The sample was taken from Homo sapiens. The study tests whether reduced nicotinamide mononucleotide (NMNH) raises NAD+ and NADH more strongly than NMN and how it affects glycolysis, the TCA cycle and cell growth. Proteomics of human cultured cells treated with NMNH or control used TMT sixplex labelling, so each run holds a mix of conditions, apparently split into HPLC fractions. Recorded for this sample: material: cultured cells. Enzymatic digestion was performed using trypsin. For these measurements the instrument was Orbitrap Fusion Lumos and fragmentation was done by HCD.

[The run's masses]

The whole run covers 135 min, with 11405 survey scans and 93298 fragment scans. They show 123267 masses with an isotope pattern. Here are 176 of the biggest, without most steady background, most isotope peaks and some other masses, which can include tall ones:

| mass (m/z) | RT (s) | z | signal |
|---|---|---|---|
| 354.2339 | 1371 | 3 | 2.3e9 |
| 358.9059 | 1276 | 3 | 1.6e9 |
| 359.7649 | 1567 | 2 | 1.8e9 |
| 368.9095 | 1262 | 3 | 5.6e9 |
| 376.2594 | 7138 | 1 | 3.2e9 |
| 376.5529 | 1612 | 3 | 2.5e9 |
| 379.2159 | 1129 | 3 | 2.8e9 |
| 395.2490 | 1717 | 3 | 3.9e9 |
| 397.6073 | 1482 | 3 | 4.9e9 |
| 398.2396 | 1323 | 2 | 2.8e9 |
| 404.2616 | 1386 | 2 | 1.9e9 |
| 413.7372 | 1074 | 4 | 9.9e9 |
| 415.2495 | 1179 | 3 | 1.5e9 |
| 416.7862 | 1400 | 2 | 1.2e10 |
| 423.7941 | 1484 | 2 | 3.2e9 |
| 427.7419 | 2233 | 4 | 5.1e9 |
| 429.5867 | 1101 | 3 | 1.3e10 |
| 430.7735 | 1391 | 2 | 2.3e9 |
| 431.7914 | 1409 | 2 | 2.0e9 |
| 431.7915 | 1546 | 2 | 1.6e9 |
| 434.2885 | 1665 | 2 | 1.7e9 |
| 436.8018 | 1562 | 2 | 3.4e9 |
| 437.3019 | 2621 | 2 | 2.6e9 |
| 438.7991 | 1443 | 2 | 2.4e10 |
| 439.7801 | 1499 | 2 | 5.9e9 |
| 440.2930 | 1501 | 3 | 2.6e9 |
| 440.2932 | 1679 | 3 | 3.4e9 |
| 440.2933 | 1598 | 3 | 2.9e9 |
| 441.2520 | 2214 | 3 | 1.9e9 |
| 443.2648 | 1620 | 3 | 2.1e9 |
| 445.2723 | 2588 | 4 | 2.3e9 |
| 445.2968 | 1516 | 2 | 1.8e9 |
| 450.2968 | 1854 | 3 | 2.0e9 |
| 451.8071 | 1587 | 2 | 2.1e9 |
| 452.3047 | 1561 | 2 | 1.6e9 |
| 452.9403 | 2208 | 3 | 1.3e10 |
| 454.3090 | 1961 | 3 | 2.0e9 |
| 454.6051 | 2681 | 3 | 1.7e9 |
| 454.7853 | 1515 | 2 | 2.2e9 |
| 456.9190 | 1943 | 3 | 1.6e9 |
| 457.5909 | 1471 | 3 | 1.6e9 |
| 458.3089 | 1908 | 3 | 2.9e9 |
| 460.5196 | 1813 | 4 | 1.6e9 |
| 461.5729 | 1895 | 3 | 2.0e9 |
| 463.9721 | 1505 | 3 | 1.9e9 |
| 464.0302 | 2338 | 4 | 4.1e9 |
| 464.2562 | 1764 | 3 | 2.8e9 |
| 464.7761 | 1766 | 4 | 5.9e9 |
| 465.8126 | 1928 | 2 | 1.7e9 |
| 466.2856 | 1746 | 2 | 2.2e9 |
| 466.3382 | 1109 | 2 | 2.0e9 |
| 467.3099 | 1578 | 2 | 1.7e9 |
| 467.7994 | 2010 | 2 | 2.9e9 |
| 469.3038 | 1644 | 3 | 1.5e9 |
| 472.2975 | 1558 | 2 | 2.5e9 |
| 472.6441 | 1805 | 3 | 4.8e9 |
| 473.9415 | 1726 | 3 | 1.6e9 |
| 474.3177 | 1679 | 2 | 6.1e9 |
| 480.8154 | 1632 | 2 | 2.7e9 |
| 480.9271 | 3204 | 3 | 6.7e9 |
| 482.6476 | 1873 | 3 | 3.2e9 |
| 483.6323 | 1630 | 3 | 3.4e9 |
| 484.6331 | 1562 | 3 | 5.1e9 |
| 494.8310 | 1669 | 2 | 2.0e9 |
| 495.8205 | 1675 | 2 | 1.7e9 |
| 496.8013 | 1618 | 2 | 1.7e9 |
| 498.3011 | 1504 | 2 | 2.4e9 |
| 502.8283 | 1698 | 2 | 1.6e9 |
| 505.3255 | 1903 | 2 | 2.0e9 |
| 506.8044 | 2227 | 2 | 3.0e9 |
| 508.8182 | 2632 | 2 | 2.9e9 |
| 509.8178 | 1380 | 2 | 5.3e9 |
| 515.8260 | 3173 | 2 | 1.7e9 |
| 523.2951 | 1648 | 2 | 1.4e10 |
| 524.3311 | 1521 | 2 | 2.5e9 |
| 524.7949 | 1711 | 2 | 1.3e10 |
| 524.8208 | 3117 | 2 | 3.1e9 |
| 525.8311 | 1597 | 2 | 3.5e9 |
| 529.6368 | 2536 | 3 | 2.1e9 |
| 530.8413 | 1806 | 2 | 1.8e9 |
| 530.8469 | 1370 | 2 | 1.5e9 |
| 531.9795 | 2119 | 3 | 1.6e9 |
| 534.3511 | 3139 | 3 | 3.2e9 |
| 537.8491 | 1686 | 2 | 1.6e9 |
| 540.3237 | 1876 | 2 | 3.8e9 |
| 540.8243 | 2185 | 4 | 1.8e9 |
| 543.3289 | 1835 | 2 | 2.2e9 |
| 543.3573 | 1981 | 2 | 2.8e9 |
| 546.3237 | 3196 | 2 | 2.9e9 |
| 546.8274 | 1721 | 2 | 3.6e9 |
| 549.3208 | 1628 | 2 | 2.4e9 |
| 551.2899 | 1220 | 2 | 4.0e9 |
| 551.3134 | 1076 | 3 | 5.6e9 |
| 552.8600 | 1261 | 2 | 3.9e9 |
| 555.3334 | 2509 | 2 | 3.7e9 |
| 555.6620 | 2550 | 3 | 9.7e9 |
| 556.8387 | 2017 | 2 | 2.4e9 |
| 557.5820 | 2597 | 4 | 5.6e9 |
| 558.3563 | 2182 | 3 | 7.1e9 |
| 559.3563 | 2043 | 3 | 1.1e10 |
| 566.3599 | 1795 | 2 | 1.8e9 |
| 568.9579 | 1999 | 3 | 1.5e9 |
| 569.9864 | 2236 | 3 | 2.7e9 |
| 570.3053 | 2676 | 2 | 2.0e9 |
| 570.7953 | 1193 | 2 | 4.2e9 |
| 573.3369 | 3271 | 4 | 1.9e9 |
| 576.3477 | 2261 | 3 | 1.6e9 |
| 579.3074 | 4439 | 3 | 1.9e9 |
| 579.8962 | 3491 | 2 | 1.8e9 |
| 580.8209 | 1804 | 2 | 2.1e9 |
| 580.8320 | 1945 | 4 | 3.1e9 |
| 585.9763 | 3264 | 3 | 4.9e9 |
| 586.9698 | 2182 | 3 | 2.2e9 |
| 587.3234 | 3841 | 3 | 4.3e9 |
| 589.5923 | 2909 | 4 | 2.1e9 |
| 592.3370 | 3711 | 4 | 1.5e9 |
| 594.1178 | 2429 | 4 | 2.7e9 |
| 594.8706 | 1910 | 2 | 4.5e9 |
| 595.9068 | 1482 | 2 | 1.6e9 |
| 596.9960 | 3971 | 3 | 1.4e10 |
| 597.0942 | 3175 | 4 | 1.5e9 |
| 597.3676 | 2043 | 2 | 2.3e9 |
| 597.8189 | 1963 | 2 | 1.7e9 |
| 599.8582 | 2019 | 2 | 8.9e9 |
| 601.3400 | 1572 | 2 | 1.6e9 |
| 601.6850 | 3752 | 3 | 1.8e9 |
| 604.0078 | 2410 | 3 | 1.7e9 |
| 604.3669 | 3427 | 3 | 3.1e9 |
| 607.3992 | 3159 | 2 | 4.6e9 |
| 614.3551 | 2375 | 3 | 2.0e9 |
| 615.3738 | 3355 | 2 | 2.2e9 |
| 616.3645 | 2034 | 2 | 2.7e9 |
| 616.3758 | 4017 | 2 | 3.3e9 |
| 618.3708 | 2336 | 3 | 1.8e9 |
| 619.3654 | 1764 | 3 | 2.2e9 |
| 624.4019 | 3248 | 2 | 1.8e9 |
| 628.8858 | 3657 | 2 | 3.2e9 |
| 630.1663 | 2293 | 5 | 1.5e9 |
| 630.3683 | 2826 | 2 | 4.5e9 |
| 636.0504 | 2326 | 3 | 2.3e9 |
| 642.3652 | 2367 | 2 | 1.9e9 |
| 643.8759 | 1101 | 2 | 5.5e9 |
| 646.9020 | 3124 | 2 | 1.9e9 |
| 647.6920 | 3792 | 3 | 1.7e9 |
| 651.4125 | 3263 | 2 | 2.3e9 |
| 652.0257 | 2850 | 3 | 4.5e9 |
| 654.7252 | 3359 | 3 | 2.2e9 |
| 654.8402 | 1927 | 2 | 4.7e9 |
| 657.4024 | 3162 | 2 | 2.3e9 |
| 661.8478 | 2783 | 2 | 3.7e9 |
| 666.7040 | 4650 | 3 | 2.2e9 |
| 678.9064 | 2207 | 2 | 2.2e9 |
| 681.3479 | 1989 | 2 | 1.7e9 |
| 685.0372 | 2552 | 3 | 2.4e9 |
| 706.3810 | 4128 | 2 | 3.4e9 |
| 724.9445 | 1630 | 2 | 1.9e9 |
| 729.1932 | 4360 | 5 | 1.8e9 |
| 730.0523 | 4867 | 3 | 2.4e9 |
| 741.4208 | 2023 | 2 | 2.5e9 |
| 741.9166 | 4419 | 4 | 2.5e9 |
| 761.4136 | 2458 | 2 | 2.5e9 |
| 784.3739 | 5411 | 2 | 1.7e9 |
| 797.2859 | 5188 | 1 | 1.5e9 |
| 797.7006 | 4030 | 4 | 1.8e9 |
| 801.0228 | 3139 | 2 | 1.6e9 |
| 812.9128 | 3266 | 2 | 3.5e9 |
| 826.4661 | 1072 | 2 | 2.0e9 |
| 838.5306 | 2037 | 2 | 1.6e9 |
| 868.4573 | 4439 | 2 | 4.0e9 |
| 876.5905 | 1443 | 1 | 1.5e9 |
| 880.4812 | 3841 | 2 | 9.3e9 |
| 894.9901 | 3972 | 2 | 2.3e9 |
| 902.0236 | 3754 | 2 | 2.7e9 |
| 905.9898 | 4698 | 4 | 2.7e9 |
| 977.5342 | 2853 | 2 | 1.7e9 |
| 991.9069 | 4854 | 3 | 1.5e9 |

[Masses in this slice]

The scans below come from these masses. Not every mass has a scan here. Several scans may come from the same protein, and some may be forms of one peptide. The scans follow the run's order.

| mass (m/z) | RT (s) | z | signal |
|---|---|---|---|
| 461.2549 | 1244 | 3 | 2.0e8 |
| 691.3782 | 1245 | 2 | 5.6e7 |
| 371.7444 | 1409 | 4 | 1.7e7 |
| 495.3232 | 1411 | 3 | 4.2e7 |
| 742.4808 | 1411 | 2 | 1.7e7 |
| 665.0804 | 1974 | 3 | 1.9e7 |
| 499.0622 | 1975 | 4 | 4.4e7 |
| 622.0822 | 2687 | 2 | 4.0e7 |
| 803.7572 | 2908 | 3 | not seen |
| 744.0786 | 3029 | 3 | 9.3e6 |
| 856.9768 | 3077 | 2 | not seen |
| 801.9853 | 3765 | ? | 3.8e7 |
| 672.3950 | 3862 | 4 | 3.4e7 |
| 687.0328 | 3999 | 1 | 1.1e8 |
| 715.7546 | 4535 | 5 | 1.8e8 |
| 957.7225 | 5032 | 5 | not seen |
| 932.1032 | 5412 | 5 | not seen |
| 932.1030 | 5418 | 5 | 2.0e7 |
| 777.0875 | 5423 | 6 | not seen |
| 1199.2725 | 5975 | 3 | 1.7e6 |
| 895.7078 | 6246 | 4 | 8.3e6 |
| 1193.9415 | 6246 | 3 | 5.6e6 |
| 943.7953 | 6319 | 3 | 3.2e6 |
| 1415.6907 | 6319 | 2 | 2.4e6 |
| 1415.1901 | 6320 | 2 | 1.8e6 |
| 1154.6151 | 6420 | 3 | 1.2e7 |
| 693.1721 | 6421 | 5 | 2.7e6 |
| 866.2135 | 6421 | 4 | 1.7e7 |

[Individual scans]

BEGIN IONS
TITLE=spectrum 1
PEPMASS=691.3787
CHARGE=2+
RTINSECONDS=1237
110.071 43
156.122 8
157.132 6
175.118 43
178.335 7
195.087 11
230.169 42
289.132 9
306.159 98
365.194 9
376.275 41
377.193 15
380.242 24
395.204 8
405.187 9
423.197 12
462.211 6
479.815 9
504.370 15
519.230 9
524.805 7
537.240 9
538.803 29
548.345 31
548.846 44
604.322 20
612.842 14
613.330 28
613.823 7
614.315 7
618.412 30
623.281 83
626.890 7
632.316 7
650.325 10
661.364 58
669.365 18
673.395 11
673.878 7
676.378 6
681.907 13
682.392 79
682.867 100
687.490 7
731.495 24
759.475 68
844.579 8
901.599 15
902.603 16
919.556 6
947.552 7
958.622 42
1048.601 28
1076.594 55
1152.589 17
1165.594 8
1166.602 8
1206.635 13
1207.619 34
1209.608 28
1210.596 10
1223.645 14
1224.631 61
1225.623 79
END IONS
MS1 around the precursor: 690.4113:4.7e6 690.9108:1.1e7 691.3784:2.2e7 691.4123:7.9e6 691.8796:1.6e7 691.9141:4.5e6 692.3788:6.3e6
Ions assigned:
175.12,y1
306.16,y2
623.28,y5
759.48,b3
947.55,b5
1076.59,b6
538.80,b6(2+)
604.32,b7(2+)
289.13,y2-NH3
919.56,a5
1048.60,a6
682.87,precursor-NH3(2+)
230.17,whole tag
Peptide: (tmt)-GK(tmt)DSTEMR, 98%
From: Importin subunit alpha-1 (KPNA2, P52292)

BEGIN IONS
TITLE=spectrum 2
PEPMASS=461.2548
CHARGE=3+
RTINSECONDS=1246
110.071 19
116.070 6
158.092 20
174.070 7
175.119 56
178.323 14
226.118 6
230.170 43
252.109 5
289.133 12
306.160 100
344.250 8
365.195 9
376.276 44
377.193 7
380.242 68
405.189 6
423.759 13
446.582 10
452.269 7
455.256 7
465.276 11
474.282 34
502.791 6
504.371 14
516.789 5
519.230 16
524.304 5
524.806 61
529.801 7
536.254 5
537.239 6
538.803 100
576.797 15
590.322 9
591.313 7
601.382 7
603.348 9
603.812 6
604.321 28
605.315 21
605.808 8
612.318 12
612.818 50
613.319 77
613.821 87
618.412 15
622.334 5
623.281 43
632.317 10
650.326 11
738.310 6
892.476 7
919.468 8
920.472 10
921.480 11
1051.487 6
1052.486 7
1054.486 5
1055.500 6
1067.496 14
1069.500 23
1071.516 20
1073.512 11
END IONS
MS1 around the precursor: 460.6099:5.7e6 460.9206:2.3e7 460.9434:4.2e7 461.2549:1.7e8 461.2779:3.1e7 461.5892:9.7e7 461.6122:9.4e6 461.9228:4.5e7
The same neutral mass as scan 1, in a different charge state and at about the same time. The peaks in common include scan 1's b6(2+), b7(2+), y1, y2 and y5.
Ions assigned:
175.12,y1
306.16,y2
536.25,y4
623.28,y5
738.31,y6
380.24,b3(2+)
423.76,b4(2+)
474.28,b5(2+)
538.80,b6(2+)
604.32,b7(2+)
158.09,y1-NH3
289.13,y2-NH3
465.28,b5-H2O(2+)
529.80,b6-H2O(2+)
455.26,precursor-H2O(3+)
230.17,whole tag
Peptide: (tmt)-GK(tmt)DSTEMR, 99%
From: Importin subunit alpha-1 (KPNA2, P52292)

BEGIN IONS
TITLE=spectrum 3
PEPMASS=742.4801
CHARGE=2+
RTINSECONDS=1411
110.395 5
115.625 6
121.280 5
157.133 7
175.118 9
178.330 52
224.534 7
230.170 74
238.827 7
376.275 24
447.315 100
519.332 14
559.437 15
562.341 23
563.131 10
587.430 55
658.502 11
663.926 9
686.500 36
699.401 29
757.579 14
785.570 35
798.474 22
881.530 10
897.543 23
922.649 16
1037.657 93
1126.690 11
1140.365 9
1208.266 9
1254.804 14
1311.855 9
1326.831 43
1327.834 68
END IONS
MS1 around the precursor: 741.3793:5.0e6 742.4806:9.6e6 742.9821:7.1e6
Ions assigned:
376.28,y1
447.32,y2
562.34,y3
699.40,y4
798.47,y5
897.54,y6
587.43,b1
686.50,b2
785.57,b3
1037.66,b5
519.33,b5(2+)
559.44,a1
658.50,a2
757.58,a3
230.17,whole tag
Peptide: (tmt)-K(tmt)VVHDAK(tmt), 99%
From: NmrA-like family domain-containing protein 1 (NMRAL1, Q9HBL8)

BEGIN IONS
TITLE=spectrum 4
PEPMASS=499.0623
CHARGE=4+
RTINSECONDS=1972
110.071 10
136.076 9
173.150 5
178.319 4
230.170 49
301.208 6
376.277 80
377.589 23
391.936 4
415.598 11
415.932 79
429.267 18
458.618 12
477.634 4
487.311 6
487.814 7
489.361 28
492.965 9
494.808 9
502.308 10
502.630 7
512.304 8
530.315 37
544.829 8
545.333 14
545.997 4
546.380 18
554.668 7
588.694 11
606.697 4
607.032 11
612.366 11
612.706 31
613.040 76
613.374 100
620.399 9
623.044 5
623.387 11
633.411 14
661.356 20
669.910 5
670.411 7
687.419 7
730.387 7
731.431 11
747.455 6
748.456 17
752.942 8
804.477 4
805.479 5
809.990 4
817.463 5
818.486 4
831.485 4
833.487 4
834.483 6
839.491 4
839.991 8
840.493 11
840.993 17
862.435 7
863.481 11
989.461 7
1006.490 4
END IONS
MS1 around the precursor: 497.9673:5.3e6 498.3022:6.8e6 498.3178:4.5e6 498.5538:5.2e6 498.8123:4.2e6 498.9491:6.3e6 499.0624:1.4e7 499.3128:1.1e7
Ions assigned:
376.28,y1
489.36,y2
620.40,y3
748.46,y4
863.48,y5
301.21,b1
377.59,b4(3+)
623.39,b5(2+)
415.93,b5(3+)
687.42,b6(2+)
458.62,b6(3+)
752.94,b7(2+)
731.43,y4-NH3
494.81,precursor-NH3(4+)
230.17,whole tag
Peptide: (tmt)-AK(tmt)K(tmt)DDQMLK(tmt), 99%
From: Importin subunit alpha-1 (KPNA2, P52292)
Further peaks fit a co-eluting peptide: (tmt)-AQTMSNSGIK(tmt) [z=3] - b2 429.27, b3 530.32, y3 546.38, y4 633.41, b4 661.36, y5 747.46, b6 862.44, b8 1006.49

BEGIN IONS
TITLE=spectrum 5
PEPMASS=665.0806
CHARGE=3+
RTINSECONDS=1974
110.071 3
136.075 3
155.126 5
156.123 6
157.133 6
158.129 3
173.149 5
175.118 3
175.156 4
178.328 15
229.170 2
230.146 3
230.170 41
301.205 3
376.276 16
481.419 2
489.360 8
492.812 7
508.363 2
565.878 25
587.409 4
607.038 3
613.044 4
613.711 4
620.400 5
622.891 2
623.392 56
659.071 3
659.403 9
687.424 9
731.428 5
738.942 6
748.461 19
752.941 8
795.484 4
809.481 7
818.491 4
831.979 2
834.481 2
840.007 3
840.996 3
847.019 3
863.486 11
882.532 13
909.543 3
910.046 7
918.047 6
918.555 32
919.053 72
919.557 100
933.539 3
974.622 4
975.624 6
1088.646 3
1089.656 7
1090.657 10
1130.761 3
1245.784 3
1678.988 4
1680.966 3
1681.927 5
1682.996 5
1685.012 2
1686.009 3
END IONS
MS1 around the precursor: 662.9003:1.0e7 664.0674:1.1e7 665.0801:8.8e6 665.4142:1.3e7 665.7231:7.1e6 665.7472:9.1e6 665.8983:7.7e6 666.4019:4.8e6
Same neutral mass as scan 4, in a different charge state and at about the same time. The peaks in common include scan 4's b5(2+), b6(2+), b7(2+), y1, y2, y3, y4 and y5.
Ions assigned:
376.28,y1
489.36,y2
620.40,y3
748.46,y4
863.49,y5
847.02,y8(2+)
301.21,b1
508.36,b3(2+)
565.88,b4(2+)
1245.78,b5
623.39,b5(2+)
687.42,b6(2+)
752.94,b7(2+)
809.48,b8(2+)
731.43,y4-NH3
659.07,precursor-H2O(3+)
659.40,precursor-NH3(3+)
230.17,whole tag
Peptide: (tmt)-AK(tmt)K(tmt)DDQMLK(tmt), 99%
From: Importin subunit alpha-1 (KPNA2, P52292)

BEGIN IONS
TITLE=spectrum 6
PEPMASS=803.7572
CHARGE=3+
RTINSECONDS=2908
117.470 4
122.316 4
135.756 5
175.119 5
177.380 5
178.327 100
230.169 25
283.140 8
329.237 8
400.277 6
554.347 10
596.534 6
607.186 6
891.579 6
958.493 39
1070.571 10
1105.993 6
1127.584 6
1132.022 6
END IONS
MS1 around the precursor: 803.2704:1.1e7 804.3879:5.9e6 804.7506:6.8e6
Ions assigned:
175.12,y1
958.49,y10
329.24,b1
400.28,b2
554.35,b4
1070.57,b10
283.14,int PGQ
230.17,whole tag
Peptide: (tmt)-VAPGPSSGSTPGQVPGSSALSSPR, 90%
From: Neuron navigator 1 (NAV1, Q8NEY1)

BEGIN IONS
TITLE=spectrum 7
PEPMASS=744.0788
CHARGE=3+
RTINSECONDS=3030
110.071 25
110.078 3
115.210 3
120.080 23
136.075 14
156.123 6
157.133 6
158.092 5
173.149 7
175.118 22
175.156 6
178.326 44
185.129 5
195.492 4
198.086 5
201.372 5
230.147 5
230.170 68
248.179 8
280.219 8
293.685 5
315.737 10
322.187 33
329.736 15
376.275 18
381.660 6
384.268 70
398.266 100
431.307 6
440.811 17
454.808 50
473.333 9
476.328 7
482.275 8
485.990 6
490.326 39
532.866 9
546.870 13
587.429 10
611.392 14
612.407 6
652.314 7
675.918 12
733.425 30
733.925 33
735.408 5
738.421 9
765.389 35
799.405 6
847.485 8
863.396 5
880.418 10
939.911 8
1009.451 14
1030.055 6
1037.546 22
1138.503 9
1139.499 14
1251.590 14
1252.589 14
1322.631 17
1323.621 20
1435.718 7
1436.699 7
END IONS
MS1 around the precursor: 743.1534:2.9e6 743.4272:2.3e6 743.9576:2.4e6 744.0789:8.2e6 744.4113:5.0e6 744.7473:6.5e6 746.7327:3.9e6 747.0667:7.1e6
Ions assigned:
175.12,y1
322.19,y2
652.31,y5
765.39,y6
880.42,y7
1009.45,y8
1138.50,y9
1251.59,y10
1322.63,y11
1435.72,y12
587.43,b1
329.74,b2(2+)
398.27,b3(2+)
454.81,b4(2+)
490.33,b5(2+)
546.87,b6(2+)
611.39,b7(2+)
675.92,b8(2+)
733.43,b9(2+)
158.09,y1-NH3
863.40,y7-NH3
157.13,int LA-CO
185.13,int LA
110.07,Imm-H
120.08,Imm-F
230.17,whole tag
733.93,b9(2+)+i
1252.59,y10+i
Peptide: (tmt)-K(tmt)AHLALEEDLNSEFR, 99%
From: Transcriptional regulator ATRX (ATRX, P46100)

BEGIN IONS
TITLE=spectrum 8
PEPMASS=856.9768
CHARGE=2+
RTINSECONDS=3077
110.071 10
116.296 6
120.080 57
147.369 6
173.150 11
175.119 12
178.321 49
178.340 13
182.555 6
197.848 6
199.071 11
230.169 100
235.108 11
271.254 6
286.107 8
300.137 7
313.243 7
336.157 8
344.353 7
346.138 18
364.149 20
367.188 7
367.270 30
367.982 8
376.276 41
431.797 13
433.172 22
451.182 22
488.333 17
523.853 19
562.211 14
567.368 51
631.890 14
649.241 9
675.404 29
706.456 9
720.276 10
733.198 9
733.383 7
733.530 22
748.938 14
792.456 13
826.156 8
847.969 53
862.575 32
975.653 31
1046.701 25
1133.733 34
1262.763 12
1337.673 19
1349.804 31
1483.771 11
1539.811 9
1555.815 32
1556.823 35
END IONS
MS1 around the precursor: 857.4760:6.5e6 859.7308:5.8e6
Ions assigned:
376.28,y1
733.53,y2
862.58,y3
975.65,y4
1046.70,y5
523.85,y5(2+)
1133.73,y6
567.37,y6(2+)
1262.76,y7
631.89,y7(2+)
1349.80,y8
675.40,y8(2+)
748.94,y9(2+)
792.46,y10(2+)
364.15,b3
451.18,b4
1337.67,b10
199.07,b2-H2O
346.14,b3-H2O
433.17,b4-H2O
562.21,b5-H2O
649.24,b6-H2O
720.28,b7-H2O
336.16,a3
847.97,precursor-H2O(2+)
235.11,int SF
120.08,Imm-F
230.17,whole tag
Peptide: (ac)-SSFSESALEK(tmt)K(tmt), 99%
From: Regulation of nuclear pre-mRNA domain-containing protein 1B (RPRD1B, Q9NQG5)

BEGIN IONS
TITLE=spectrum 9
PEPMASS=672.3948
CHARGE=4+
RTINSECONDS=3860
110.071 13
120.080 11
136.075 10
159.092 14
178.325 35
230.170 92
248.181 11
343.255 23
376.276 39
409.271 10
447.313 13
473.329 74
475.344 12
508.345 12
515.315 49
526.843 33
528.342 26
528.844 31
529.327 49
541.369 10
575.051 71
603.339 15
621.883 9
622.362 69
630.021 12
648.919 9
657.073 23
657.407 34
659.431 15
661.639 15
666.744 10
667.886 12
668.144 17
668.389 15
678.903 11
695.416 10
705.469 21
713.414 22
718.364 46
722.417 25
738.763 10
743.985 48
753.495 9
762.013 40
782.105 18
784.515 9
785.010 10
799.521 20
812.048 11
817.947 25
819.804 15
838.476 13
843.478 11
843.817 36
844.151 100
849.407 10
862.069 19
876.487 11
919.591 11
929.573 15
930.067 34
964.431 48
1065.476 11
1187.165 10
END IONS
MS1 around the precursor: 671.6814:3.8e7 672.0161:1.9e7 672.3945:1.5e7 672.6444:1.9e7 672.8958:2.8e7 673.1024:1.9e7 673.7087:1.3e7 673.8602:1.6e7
Ions assigned:
376.28,y1
475.34,y2
799.52,y5
526.84,y7(2+)
705.47,y8(2+)
762.01,y9(2+)
508.35,y9(3+)
541.37,y10(3+)
862.07,y11(2+)
575.05,y11(3+)
919.59,y12(2+)
657.07,y13(3+)
695.42,y14(3+)
782.11,y16(3+)
343.26,b1
603.34,b3
718.36,b4
849.41,b5
964.43,b6
1065.48,b7
817.95,b10(2+)
630.02,b12(3+)
753.50,y9-NH3(2+)
667.89,precursor-H2O(4+)
668.14,precursor-NH3(4+)
230.17,whole tag
657.41,y13(3+)+i
668.39,precursor-NH3(4+)+i
Peptide: (tmt)-LMEDMDTVIK(tmt)PRPQVVK(tmt), 99%
From: Calmodulin-regulated spectrin-associated protein 2 (CAMSAP2, Q08AD1)

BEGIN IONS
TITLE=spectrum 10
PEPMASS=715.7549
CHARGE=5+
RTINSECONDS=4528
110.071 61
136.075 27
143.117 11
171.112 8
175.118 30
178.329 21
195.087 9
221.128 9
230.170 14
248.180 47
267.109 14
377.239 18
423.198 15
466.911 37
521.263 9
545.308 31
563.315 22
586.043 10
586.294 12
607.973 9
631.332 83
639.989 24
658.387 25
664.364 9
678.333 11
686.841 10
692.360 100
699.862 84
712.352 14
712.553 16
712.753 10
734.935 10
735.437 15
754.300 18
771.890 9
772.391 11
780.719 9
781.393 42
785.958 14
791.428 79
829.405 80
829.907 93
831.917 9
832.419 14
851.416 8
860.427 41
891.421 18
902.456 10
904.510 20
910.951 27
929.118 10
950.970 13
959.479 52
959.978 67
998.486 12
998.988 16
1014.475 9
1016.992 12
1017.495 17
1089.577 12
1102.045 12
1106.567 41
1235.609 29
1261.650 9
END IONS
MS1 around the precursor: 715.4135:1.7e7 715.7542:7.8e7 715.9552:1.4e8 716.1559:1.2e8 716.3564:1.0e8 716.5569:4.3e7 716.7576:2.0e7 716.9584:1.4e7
Ions assigned:
771.89,y11(2+)
902.46,y13(2+)
959.98,y14(2+)
791.43,b5
904.51,b6
950.97,y14-H2O(2+)
136.08,Imm-Y
772.39,y11(2+)+i
Peptide: (tmt)-MTLSEIYQWIC(cam)DNFPYYREAGSGWK(tmt) isolated at M+2, 50%; else none of these, 50%
From: Forkhead box protein J3 (FOXJ3, Q9UPW0), if the peptide is right

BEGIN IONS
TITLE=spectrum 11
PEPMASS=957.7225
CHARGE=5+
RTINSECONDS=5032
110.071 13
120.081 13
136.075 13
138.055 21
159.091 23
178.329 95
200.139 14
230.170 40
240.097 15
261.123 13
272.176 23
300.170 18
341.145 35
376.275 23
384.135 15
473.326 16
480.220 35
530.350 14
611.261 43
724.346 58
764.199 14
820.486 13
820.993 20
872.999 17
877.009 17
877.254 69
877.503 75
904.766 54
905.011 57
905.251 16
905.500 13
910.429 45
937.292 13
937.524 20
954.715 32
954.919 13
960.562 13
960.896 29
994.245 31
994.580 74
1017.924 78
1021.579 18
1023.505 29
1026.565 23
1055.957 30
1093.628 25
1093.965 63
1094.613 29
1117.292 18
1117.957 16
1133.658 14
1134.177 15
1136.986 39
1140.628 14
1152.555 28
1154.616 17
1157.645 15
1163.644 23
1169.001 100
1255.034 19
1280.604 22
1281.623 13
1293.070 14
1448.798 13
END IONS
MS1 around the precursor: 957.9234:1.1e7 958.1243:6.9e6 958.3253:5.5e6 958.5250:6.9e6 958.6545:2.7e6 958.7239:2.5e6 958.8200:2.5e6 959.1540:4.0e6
Ions assigned:
376.28,y1
1133.66,y13(2+)
960.56,y18(3+)
994.25,y19(3+)
1017.92,y20(3+)
1093.63,y22(3+)
1169.00,y24(3+)
480.22,b4
611.26,b5
724.35,b6
910.43,b7
1023.51,b8
1152.56,b9
1280.60,b10
200.14,a2
341.15,int PEN
384.14,int DHM
110.07,Imm-H
136.08,Imm-Y
159.09,Imm-W
230.17,whole tag
960.90,y18(3+)+i
994.58,y19(3+)+i
1093.97,y22(3+)+i
Peptide: NIDHMLWLEQPENIATC(cam)IALRPYPK(tmt)EEVGQYLK(tmt)K(tmt), 90%
From: Putative peptidyl-tRNA hydrolase PTRHD1 (PTRHD1, Q6GMV3)

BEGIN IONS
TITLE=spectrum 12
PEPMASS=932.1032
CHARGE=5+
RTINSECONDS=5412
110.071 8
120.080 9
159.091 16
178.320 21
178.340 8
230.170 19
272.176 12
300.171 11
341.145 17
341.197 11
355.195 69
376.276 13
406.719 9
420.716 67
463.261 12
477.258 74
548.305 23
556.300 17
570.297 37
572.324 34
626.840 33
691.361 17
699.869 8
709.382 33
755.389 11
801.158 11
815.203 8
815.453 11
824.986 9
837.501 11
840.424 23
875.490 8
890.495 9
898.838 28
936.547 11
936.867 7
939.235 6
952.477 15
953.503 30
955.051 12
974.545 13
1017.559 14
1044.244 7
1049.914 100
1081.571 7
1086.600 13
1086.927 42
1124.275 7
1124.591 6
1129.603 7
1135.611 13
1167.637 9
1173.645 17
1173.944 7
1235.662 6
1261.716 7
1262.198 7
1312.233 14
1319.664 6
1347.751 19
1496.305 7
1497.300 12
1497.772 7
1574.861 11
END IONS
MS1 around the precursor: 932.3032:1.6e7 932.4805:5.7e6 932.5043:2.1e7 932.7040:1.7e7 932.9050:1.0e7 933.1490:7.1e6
Ions assigned:
376.28,y1
837.50,y5
824.99,y10(2+)
955.05,y12(2+)
1261.72,y17(2+)
1312.23,y18(2+)
1347.75,y19(2+)
898.84,y19(3+)
974.55,y21(3+)
1017.56,y22(3+)
1049.91,y23(3+)
1135.61,y25(3+)
572.32,b3
709.38,b4
355.20,b4(2+)
840.42,b5
420.72,b5(2+)
953.50,b6
477.26,b6(2+)
570.30,b7(2+)
626.84,b8(2+)
691.36,b9(2+)
755.39,b10(2+)
272.18,int LW-CO
300.17,int LW
341.15,int PEN
110.07,Imm-H
159.09,Imm-W
230.17,whole tag
Peptide: (tmt)-NIDHMLWLEQPENIATC(cam)IALRPYPK(tmt)EEVGQYLK(tmt), 99%
From: Putative peptidyl-tRNA hydrolase PTRHD1 (PTRHD1, Q6GMV3)

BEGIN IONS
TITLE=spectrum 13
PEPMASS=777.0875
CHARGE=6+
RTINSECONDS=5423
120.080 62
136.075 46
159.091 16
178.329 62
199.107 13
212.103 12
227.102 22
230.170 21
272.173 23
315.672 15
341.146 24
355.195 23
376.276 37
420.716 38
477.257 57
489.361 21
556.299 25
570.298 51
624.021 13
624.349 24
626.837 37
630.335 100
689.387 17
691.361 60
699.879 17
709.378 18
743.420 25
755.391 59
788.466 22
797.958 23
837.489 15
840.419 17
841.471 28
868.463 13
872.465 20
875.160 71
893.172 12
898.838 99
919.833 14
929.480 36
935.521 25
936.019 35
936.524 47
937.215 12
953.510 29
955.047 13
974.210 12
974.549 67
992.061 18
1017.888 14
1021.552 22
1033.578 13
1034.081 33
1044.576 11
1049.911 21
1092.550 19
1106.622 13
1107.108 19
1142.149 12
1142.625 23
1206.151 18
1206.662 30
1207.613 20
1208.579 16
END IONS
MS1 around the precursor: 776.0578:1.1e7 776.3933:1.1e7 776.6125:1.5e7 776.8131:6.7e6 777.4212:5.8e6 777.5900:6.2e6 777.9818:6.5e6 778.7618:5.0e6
Ions assigned:
376.28,y1
489.36,y2
955.05,y12(2+)
841.47,y17(3+)
875.16,y18(3+)
898.84,y19(3+)
936.52,y20(3+)
974.55,y21(3+)
1049.91,y23(3+)
709.38,b4
355.20,b4(2+)
840.42,b5
420.72,b5(2+)
953.51,b6
477.26,b6(2+)
570.30,b7(2+)
626.84,b8(2+)
691.36,b9(2+)
755.39,b10(2+)
199.11,int PE-CO
227.10,int PE
341.15,int PEN
136.08,Imm-Y
159.09,Imm-W
230.17,whole tag
Peptide: (tmt)-NIDHMLWLEQPENIATC(cam)IALRPYPK(tmt)EEVGQYLK(tmt) isolated at M+1, 98%
From: Putative peptidyl-tRNA hydrolase PTRHD1 (PTRHD1, Q6GMV3)

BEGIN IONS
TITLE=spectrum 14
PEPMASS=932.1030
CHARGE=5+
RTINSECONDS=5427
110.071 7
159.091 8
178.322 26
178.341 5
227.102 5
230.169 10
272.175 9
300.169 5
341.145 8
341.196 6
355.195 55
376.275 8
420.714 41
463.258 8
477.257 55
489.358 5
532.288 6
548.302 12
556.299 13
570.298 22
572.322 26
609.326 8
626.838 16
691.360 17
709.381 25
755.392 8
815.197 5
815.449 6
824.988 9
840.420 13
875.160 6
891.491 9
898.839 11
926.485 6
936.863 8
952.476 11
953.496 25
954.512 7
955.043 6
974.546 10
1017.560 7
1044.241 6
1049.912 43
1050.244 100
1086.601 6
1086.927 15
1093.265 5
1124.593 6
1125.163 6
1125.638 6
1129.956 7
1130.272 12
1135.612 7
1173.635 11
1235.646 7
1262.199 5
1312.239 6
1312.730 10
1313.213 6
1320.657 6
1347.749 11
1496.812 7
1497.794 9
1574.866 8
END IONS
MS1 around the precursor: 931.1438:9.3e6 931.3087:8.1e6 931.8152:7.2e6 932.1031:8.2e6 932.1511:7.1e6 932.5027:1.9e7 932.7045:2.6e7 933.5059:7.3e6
Same precursor as scan 12 and at about the same time. Recurring here: scan 12's y12(2+), y18(2+), y19(2+), y19(3+), y21(3+), y22(3+), y23(3+) and y25(3+).
Ions assigned:
376.28,y1
489.36,y2
824.99,y10(2+)
955.04,y12(2+)
1125.16,y15(2+)
1312.24,y18(2+)
875.16,y18(3+)
1347.75,y19(2+)
898.84,y19(3+)
974.55,y21(3+)
1017.56,y22(3+)
1049.91,y23(3+)
1135.61,y25(3+)
572.32,b3
709.38,b4
355.20,b4(2+)
840.42,b5
420.71,b5(2+)
477.26,b6(2+)
570.30,b7(2+)
626.84,b8(2+)
691.36,b9(2+)
755.39,b10(2+)
1235.65,b8-NH3
227.10,int PE
272.18,int LW-CO
300.17,int LW
341.15,int PEN
110.07,Imm-H
159.09,Imm-W
230.17,whole tag
1050.24,y23(3+)+i
1312.73,y18(2+)+i
Peptide: (tmt)-NIDHMLWLEQPENIATC(cam)IALRPYPK(tmt)EEVGQYLK(tmt), 99%
From: Putative peptidyl-tRNA hydrolase PTRHD1 (PTRHD1, Q6GMV3)

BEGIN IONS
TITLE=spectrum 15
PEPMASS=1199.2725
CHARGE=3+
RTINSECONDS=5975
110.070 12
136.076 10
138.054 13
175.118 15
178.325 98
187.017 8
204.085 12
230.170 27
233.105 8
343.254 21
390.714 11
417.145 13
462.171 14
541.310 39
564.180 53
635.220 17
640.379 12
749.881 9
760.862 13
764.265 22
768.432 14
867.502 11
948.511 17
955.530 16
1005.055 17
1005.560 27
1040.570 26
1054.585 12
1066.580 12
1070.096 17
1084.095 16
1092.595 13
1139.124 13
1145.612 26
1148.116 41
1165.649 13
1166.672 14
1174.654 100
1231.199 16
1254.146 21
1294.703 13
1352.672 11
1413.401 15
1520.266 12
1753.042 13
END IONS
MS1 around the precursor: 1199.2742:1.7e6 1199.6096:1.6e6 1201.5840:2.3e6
Ions assigned:
175.12,y1
541.31,y5
640.38,y6
768.43,y7
867.50,y8
1066.58,y10
1165.65,y11
1294.70,y12
1005.06,y16(2+)
1174.65,y19(2+)
1231.20,y20(2+)
417.15,b3
564.18,b4
635.22,b5
764.27,b6
955.53,int PLEK(tmt)EE
230.17,whole tag
1005.56,y16(2+)+i
Peptide: (ac)-MENM(ox)AEEELLPLEK(tmt)EEVEVAQVQVPTPAR, 98%
From: tRNA (guanine(27)-N(2))-dimethyltransferase (TRMT1L, Q7Z2T5)

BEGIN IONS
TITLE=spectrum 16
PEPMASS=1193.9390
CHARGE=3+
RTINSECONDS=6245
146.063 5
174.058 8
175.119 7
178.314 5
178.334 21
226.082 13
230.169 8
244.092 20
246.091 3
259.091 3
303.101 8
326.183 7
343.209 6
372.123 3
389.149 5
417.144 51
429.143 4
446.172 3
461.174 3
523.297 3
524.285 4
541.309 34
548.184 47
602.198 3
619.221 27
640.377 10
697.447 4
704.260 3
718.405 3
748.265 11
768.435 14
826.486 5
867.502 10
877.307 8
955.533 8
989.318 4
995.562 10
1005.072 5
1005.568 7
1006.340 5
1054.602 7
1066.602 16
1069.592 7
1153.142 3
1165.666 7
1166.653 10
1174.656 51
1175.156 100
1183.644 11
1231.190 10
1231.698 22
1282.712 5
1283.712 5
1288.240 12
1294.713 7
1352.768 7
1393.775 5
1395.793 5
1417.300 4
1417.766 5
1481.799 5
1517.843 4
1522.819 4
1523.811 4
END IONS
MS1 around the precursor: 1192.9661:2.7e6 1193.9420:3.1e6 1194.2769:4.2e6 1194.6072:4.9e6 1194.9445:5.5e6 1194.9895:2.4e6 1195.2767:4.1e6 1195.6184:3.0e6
Compared with scan 15, this peptide measures about 16.00 Da lighter. Shared peaks include that scan's y7, y8, y10, y11, y12, y16(2+), y19(2+) and y20(2+). Shifted by that mass: that scan's b4 to 548.18, b5 to 619.22, b6 to 748.27.
Ions assigned:
175.12,y1
343.21,y3
541.31,y5
640.38,y6
768.44,y7
867.50,y8
995.56,y9
1066.60,y10
1165.67,y11
1294.71,y12
1393.78,y13
1522.82,y14
1005.07,y16(2+)
1069.59,y17(2+)
1174.66,y19(2+)
1231.19,y20(2+)
174.06,b1
303.10,b2
417.14,b3
548.18,b4
619.22,b5
748.27,b6
877.31,b7
1006.34,b8
326.18,y3-NH3
523.30,y5-H2O
524.29,y5-NH3
602.20,b5-NH3
989.32,b8-NH3
146.06,a1
389.15,a3
226.08,int EN-H2O
244.09,int EN
246.09,int NM
259.09,int EE
446.17,int ENMA
697.45,int PLEK(tmt)
826.49,int PLEK(tmt)E
955.53,int PLEK(tmt)EE
230.17,whole tag
1005.57,y16(2+)+i
1175.16,y19(2+)+i
1231.70,y20(2+)+i
1523.81,y14+i
Peptide: (ac)-MENMAEEELLPLEK(tmt)EEVEVAQVQVPTPAR, 99%
From: tRNA (guanine(27)-N(2))-dimethyltransferase (TRMT1L, Q7Z2T5)

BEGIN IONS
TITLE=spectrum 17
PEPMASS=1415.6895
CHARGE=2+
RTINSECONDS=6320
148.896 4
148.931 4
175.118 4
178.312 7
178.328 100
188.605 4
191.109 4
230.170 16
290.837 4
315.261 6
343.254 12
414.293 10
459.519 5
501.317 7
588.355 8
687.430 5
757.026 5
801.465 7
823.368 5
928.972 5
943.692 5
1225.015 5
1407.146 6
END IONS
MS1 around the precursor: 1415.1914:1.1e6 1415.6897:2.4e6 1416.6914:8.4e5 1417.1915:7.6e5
Ions assigned:
175.12,y1
823.37,y7
343.25,b1
414.29,b2
501.32,b3
588.36,b4
687.43,b5
801.47,b6
315.26,a1
230.17,whole tag
Peptide: (tmt)-IASSVNWSDVDLSQFQGLMESMR isolated at M+1, 90%
From: Forkhead box protein J3 (FOXJ3, Q9UPW0)

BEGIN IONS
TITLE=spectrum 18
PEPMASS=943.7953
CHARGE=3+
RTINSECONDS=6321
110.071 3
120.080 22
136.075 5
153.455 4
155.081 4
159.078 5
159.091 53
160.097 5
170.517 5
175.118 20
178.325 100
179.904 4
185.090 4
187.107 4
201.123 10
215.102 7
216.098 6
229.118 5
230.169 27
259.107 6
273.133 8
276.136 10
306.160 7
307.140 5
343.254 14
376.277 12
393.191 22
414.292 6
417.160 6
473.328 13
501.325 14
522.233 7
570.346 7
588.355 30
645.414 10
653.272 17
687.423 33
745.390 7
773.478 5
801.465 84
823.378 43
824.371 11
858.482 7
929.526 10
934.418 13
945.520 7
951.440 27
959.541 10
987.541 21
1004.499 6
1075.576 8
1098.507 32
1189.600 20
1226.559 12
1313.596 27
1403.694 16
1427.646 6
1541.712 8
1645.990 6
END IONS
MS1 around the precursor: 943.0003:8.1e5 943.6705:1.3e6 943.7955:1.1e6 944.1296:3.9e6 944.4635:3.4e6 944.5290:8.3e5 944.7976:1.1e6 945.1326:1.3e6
Ions assigned:
175.12,y1
306.16,y2
393.19,y3
522.23,y4
653.27,y5
823.38,y7
951.44,y8
1098.51,y9
1226.56,y10
1313.60,y11
1541.71,y13
343.25,b1
414.29,b2
501.33,b3
588.36,b4
687.42,b5
801.47,b6
987.54,b7
1189.60,b9
1403.69,b11
934.42,y8-NH3
570.35,b4-H2O
473.33,a3
159.08,int AS
187.11,int SV
201.12,int LS
215.10,int DV
216.10,int SQ
229.12,int DL
276.14,int QF
417.16,int SDVD
120.08,Imm-F
159.09,Imm-W
230.17,whole tag
160.10,Imm-W+i
Peptide: (tmt)-IASSVNWSDVDLSQFQGLMESMR, 99%
From: Forkhead box protein J3 (FOXJ3, Q9UPW0)

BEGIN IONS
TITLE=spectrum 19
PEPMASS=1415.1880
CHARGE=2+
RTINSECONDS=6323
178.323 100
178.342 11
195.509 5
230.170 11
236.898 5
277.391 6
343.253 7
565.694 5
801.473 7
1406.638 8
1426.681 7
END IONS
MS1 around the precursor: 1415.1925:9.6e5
Ions assigned:
1426.68,y12
343.25,b1
801.47,b6
230.17,whole tag
Peptide: (tmt)-IASSVNWSDVDLSQFQGLMESMR, 60%; else none of these, 40%
From: Forkhead box protein J3 (FOXJ3, Q9UPW0), if the peptide is right

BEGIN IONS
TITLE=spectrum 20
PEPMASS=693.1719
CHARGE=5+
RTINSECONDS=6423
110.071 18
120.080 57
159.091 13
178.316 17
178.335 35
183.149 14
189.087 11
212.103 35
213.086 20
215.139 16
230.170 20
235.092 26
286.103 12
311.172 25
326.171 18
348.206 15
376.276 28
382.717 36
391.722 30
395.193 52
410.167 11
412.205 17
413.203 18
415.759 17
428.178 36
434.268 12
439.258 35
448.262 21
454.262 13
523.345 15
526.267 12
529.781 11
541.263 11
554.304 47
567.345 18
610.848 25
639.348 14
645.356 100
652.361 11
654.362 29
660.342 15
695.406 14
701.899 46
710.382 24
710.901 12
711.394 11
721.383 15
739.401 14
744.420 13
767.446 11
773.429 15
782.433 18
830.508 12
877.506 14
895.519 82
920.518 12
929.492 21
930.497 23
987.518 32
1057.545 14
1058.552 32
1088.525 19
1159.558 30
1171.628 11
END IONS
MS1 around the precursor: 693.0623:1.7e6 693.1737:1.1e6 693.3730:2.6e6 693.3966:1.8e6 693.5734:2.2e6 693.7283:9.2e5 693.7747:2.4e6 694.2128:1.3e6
Ions assigned:
235.09,y2
454.26,b2
567.35,b3
695.41,b4
348.21,b4(2+)
782.43,b5
391.72,b5(2+)
895.52,b6
448.26,b6(2+)
554.30,b8(2+)
610.85,b9(2+)
654.36,b10(2+)
710.90,b11(2+)
767.45,b12(2+)
382.72,b5-H2O(2+)
877.51,b6-H2O
439.26,b6-H2O(2+)
645.36,b10-H2O(2+)
701.90,b11-H2O(2+)
189.09,int ST
212.10,int PN
213.09,int PD
311.17,int PNV
326.17,int LPD
413.20,int SLPD
428.18,int PSAGD
541.26,int PSAGDL
110.07,Imm-H
120.08,Imm-F
230.17,whole tag
Peptide: (tmt)-SHIQSLPDLSLLPNVTGGLAPLPSAGDLFSTD, 90%
From: Regulation of nuclear pre-mRNA domain-containing protein 1B (RPRD1B, Q9NQG5)

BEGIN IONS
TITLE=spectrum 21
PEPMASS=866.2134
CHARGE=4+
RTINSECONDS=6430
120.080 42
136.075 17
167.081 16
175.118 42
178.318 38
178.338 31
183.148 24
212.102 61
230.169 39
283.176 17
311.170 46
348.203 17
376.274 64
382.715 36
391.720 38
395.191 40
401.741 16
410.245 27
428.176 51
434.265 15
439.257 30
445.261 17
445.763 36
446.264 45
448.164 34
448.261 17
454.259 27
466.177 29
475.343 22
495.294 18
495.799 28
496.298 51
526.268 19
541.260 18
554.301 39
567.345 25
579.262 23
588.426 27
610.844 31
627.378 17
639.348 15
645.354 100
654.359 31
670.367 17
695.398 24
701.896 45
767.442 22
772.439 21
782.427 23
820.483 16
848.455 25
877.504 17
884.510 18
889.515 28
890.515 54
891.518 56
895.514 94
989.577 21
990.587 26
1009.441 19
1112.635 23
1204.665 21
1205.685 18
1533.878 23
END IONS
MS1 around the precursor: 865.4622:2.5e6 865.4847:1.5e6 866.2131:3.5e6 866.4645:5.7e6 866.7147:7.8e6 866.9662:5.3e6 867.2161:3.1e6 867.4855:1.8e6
The same neutral mass as scan 20, at another charge and at about the same time. Recurring here: that scan's b5, b5(2+), b6, b6(2+), b8(2+), b9(2+), b10(2+) and b12(2+).
Ions assigned:
1009.44,y10
454.26,b2
567.35,b3
695.40,b4
348.20,b4(2+)
782.43,b5
391.72,b5(2+)
895.51,b6
448.26,b6(2+)
554.30,b8(2+)
610.84,b9(2+)
654.36,b10(2+)
1533.88,b12
767.44,b12(2+)
382.72,b5-H2O(2+)
877.50,b6-H2O
439.26,b6-H2O(2+)
645.35,b10-H2O(2+)
701.90,b11-H2O(2+)
311.17,int PNV
428.18,int PSAGD
541.26,int PSAGDL
120.08,Imm-F
230.17,whole tag
Peptide: (tmt)-SHIQSLPDLSLLPNVTGGLAPLPSAGDLFSTD, 90%
From: Regulation of nuclear pre-mRNA domain-containing protein 1B (RPRD1B, Q9NQG5)

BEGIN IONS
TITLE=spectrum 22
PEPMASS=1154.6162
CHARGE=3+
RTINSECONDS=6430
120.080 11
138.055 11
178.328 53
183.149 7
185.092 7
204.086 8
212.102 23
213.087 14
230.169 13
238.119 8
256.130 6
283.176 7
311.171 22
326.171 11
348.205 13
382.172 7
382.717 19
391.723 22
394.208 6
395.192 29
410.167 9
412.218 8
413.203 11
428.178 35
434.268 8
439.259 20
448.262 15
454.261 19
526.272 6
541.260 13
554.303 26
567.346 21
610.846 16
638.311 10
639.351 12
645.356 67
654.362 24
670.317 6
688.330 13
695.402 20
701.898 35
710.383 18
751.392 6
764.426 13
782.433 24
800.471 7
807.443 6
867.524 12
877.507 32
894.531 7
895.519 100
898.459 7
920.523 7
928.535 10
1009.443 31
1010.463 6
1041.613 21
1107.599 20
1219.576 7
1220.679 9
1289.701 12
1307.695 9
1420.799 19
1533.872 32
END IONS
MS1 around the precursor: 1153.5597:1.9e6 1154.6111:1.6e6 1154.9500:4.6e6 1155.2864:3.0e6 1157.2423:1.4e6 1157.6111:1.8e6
Same neutral mass as scan 21, at another charge and at about the same time. Recurring here: that scan's b5(2+), b6, b6(2+), b8(2+), b9(2+), b10(2+), b12 and y10.
Ions assigned:
1009.44,y10
1219.58,y12
454.26,b2
567.35,b3
695.40,b4
348.21,b4(2+)
782.43,b5
391.72,b5(2+)
895.52,b6
448.26,b6(2+)
1107.60,b8
554.30,b8(2+)
1220.68,b9
610.85,b9(2+)
654.36,b10(2+)
1420.80,b11
1533.87,b12
764.43,b5-H2O
382.72,b5-H2O(2+)
877.51,b6-H2O
439.26,b6-H2O(2+)
1289.70,b10-H2O
645.36,b10-H2O(2+)
701.90,b11-H2O(2+)
867.52,a6
185.09,int PS
212.10,int PN
213.09,int PD
238.12,int PSA-H2O
256.13,int PSA
311.17,int PNV
326.17,int LPD
412.22,int PNVT
413.20,int SLPD
428.18,int PSAGD
541.26,int PSAGDL
120.08,Imm-F
230.17,whole tag
Peptide: (tmt)-SHIQSLPDLSLLPNVTGGLAPLPSAGDLFSTD, 90%
From: Regulation of nuclear pre-mRNA domain-containing protein 1B (RPRD1B, Q9NQG5)

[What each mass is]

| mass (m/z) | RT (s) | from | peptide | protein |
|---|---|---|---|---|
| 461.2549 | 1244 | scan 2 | (tmt)-GK(tmt)DSTEMR | KPNA2 |
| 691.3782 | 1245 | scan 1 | (tmt)-GK(tmt)DSTEMR | KPNA2 |
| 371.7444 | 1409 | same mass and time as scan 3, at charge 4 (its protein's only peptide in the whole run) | (tmt)-K(tmt)VVHDAK(tmt) | NMRAL1 (rests on one peptide) |
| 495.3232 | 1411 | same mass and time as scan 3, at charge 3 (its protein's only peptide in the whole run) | (tmt)-K(tmt)VVHDAK(tmt) | NMRAL1 (rests on one peptide) |
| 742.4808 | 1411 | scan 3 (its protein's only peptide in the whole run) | (tmt)-K(tmt)VVHDAK(tmt) | NMRAL1 (rests on one peptide) |
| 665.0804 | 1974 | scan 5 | (tmt)-AK(tmt)K(tmt)DDQMLK(tmt) | KPNA2 |
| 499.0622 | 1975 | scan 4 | (tmt)-AK(tmt)K(tmt)DDQMLK(tmt) | KPNA2 |
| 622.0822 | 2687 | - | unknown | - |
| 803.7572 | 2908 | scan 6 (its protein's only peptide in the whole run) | (tmt)-VAPGPSSGSTPGQVPGSSALSSPR | NAV1 (rests on one peptide) |
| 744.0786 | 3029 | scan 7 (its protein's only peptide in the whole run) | (tmt)-K(tmt)AHLALEEDLNSEFR | ATRX (rests on one peptide) |
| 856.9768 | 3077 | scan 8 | (ac)-SSFSESALEK(tmt)K(tmt) | RPRD1B |
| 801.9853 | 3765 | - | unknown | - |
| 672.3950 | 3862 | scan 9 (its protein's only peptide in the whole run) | (tmt)-LMEDMDTVIK(tmt)PRPQVVK(tmt) | CAMSAP2 (rests on one peptide) |
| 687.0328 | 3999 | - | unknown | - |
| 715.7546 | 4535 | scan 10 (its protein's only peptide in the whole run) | (tmt)-MTLSEIYQWIC(cam)DNFPYYREAGSGWK(tmt) isolated at M+2 (only a guess) | FOXJ3, if the peptide is right (rests on one peptide) |
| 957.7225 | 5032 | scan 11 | NIDHMLWLEQPENIATC(cam)IALRPYPK(tmt)EEVGQYLK(tmt)K(tmt) | PTRHD1 |
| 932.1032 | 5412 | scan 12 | (tmt)-NIDHMLWLEQPENIATC(cam)IALRPYPK(tmt)EEVGQYLK(tmt) | PTRHD1 |
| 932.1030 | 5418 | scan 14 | (tmt)-NIDHMLWLEQPENIATC(cam)IALRPYPK(tmt)EEVGQYLK(tmt) | PTRHD1 |
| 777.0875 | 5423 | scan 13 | (tmt)-NIDHMLWLEQPENIATC(cam)IALRPYPK(tmt)EEVGQYLK(tmt) isolated at M+1 | PTRHD1 |
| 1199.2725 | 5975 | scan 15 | (ac)-MENM(ox)AEEELLPLEK(tmt)EEVEVAQVQVPTPAR | TRMT1L |
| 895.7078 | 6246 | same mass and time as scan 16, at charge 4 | (ac)-MENMAEEELLPLEK(tmt)EEVEVAQVQVPTPAR | TRMT1L |
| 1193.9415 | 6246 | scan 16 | (ac)-MENMAEEELLPLEK(tmt)EEVEVAQVQVPTPAR | TRMT1L |
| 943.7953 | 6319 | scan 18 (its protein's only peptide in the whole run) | (tmt)-IASSVNWSDVDLSQFQGLMESMR | FOXJ3 (rests on one peptide) |
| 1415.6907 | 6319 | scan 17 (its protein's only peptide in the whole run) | (tmt)-IASSVNWSDVDLSQFQGLMESMR isolated at M+1 | FOXJ3 (rests on one peptide) |
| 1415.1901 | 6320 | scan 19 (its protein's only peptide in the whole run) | (tmt)-IASSVNWSDVDLSQFQGLMESMR (uncertain) | FOXJ3, if the peptide is right (rests on one peptide) |
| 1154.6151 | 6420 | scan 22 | (tmt)-SHIQSLPDLSLLPNVTGGLAPLPSAGDLFSTD | RPRD1B |
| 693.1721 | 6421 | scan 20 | (tmt)-SHIQSLPDLSLLPNVTGGLAPLPSAGDLFSTD | RPRD1B |
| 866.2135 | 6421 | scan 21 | (tmt)-SHIQSLPDLSLLPNVTGGLAPLPSAGDLFSTD | RPRD1B |

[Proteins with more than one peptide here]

- Scans 1, 2, 4 and 5: 2 peptides of Importin subunit alpha-1 (KPNA2, P52292). These scans cover residues 21-28 and 41-49 of its 529 residues.
- Scans 8, 20, 21 and 22: 2 peptides of Regulation of nuclear pre-mRNA domain-containing protein 1B (RPRD1B, Q9NQG5). These scans cover residues 2-12 and 295-326 of its 326 residues.
- Scans 11, 12, 13 and 14: 2 peptides of Putative peptidyl-tRNA hydrolase PTRHD1 (PTRHD1, Q6GMV3). These scans cover residues 102-135 of its 140 residues.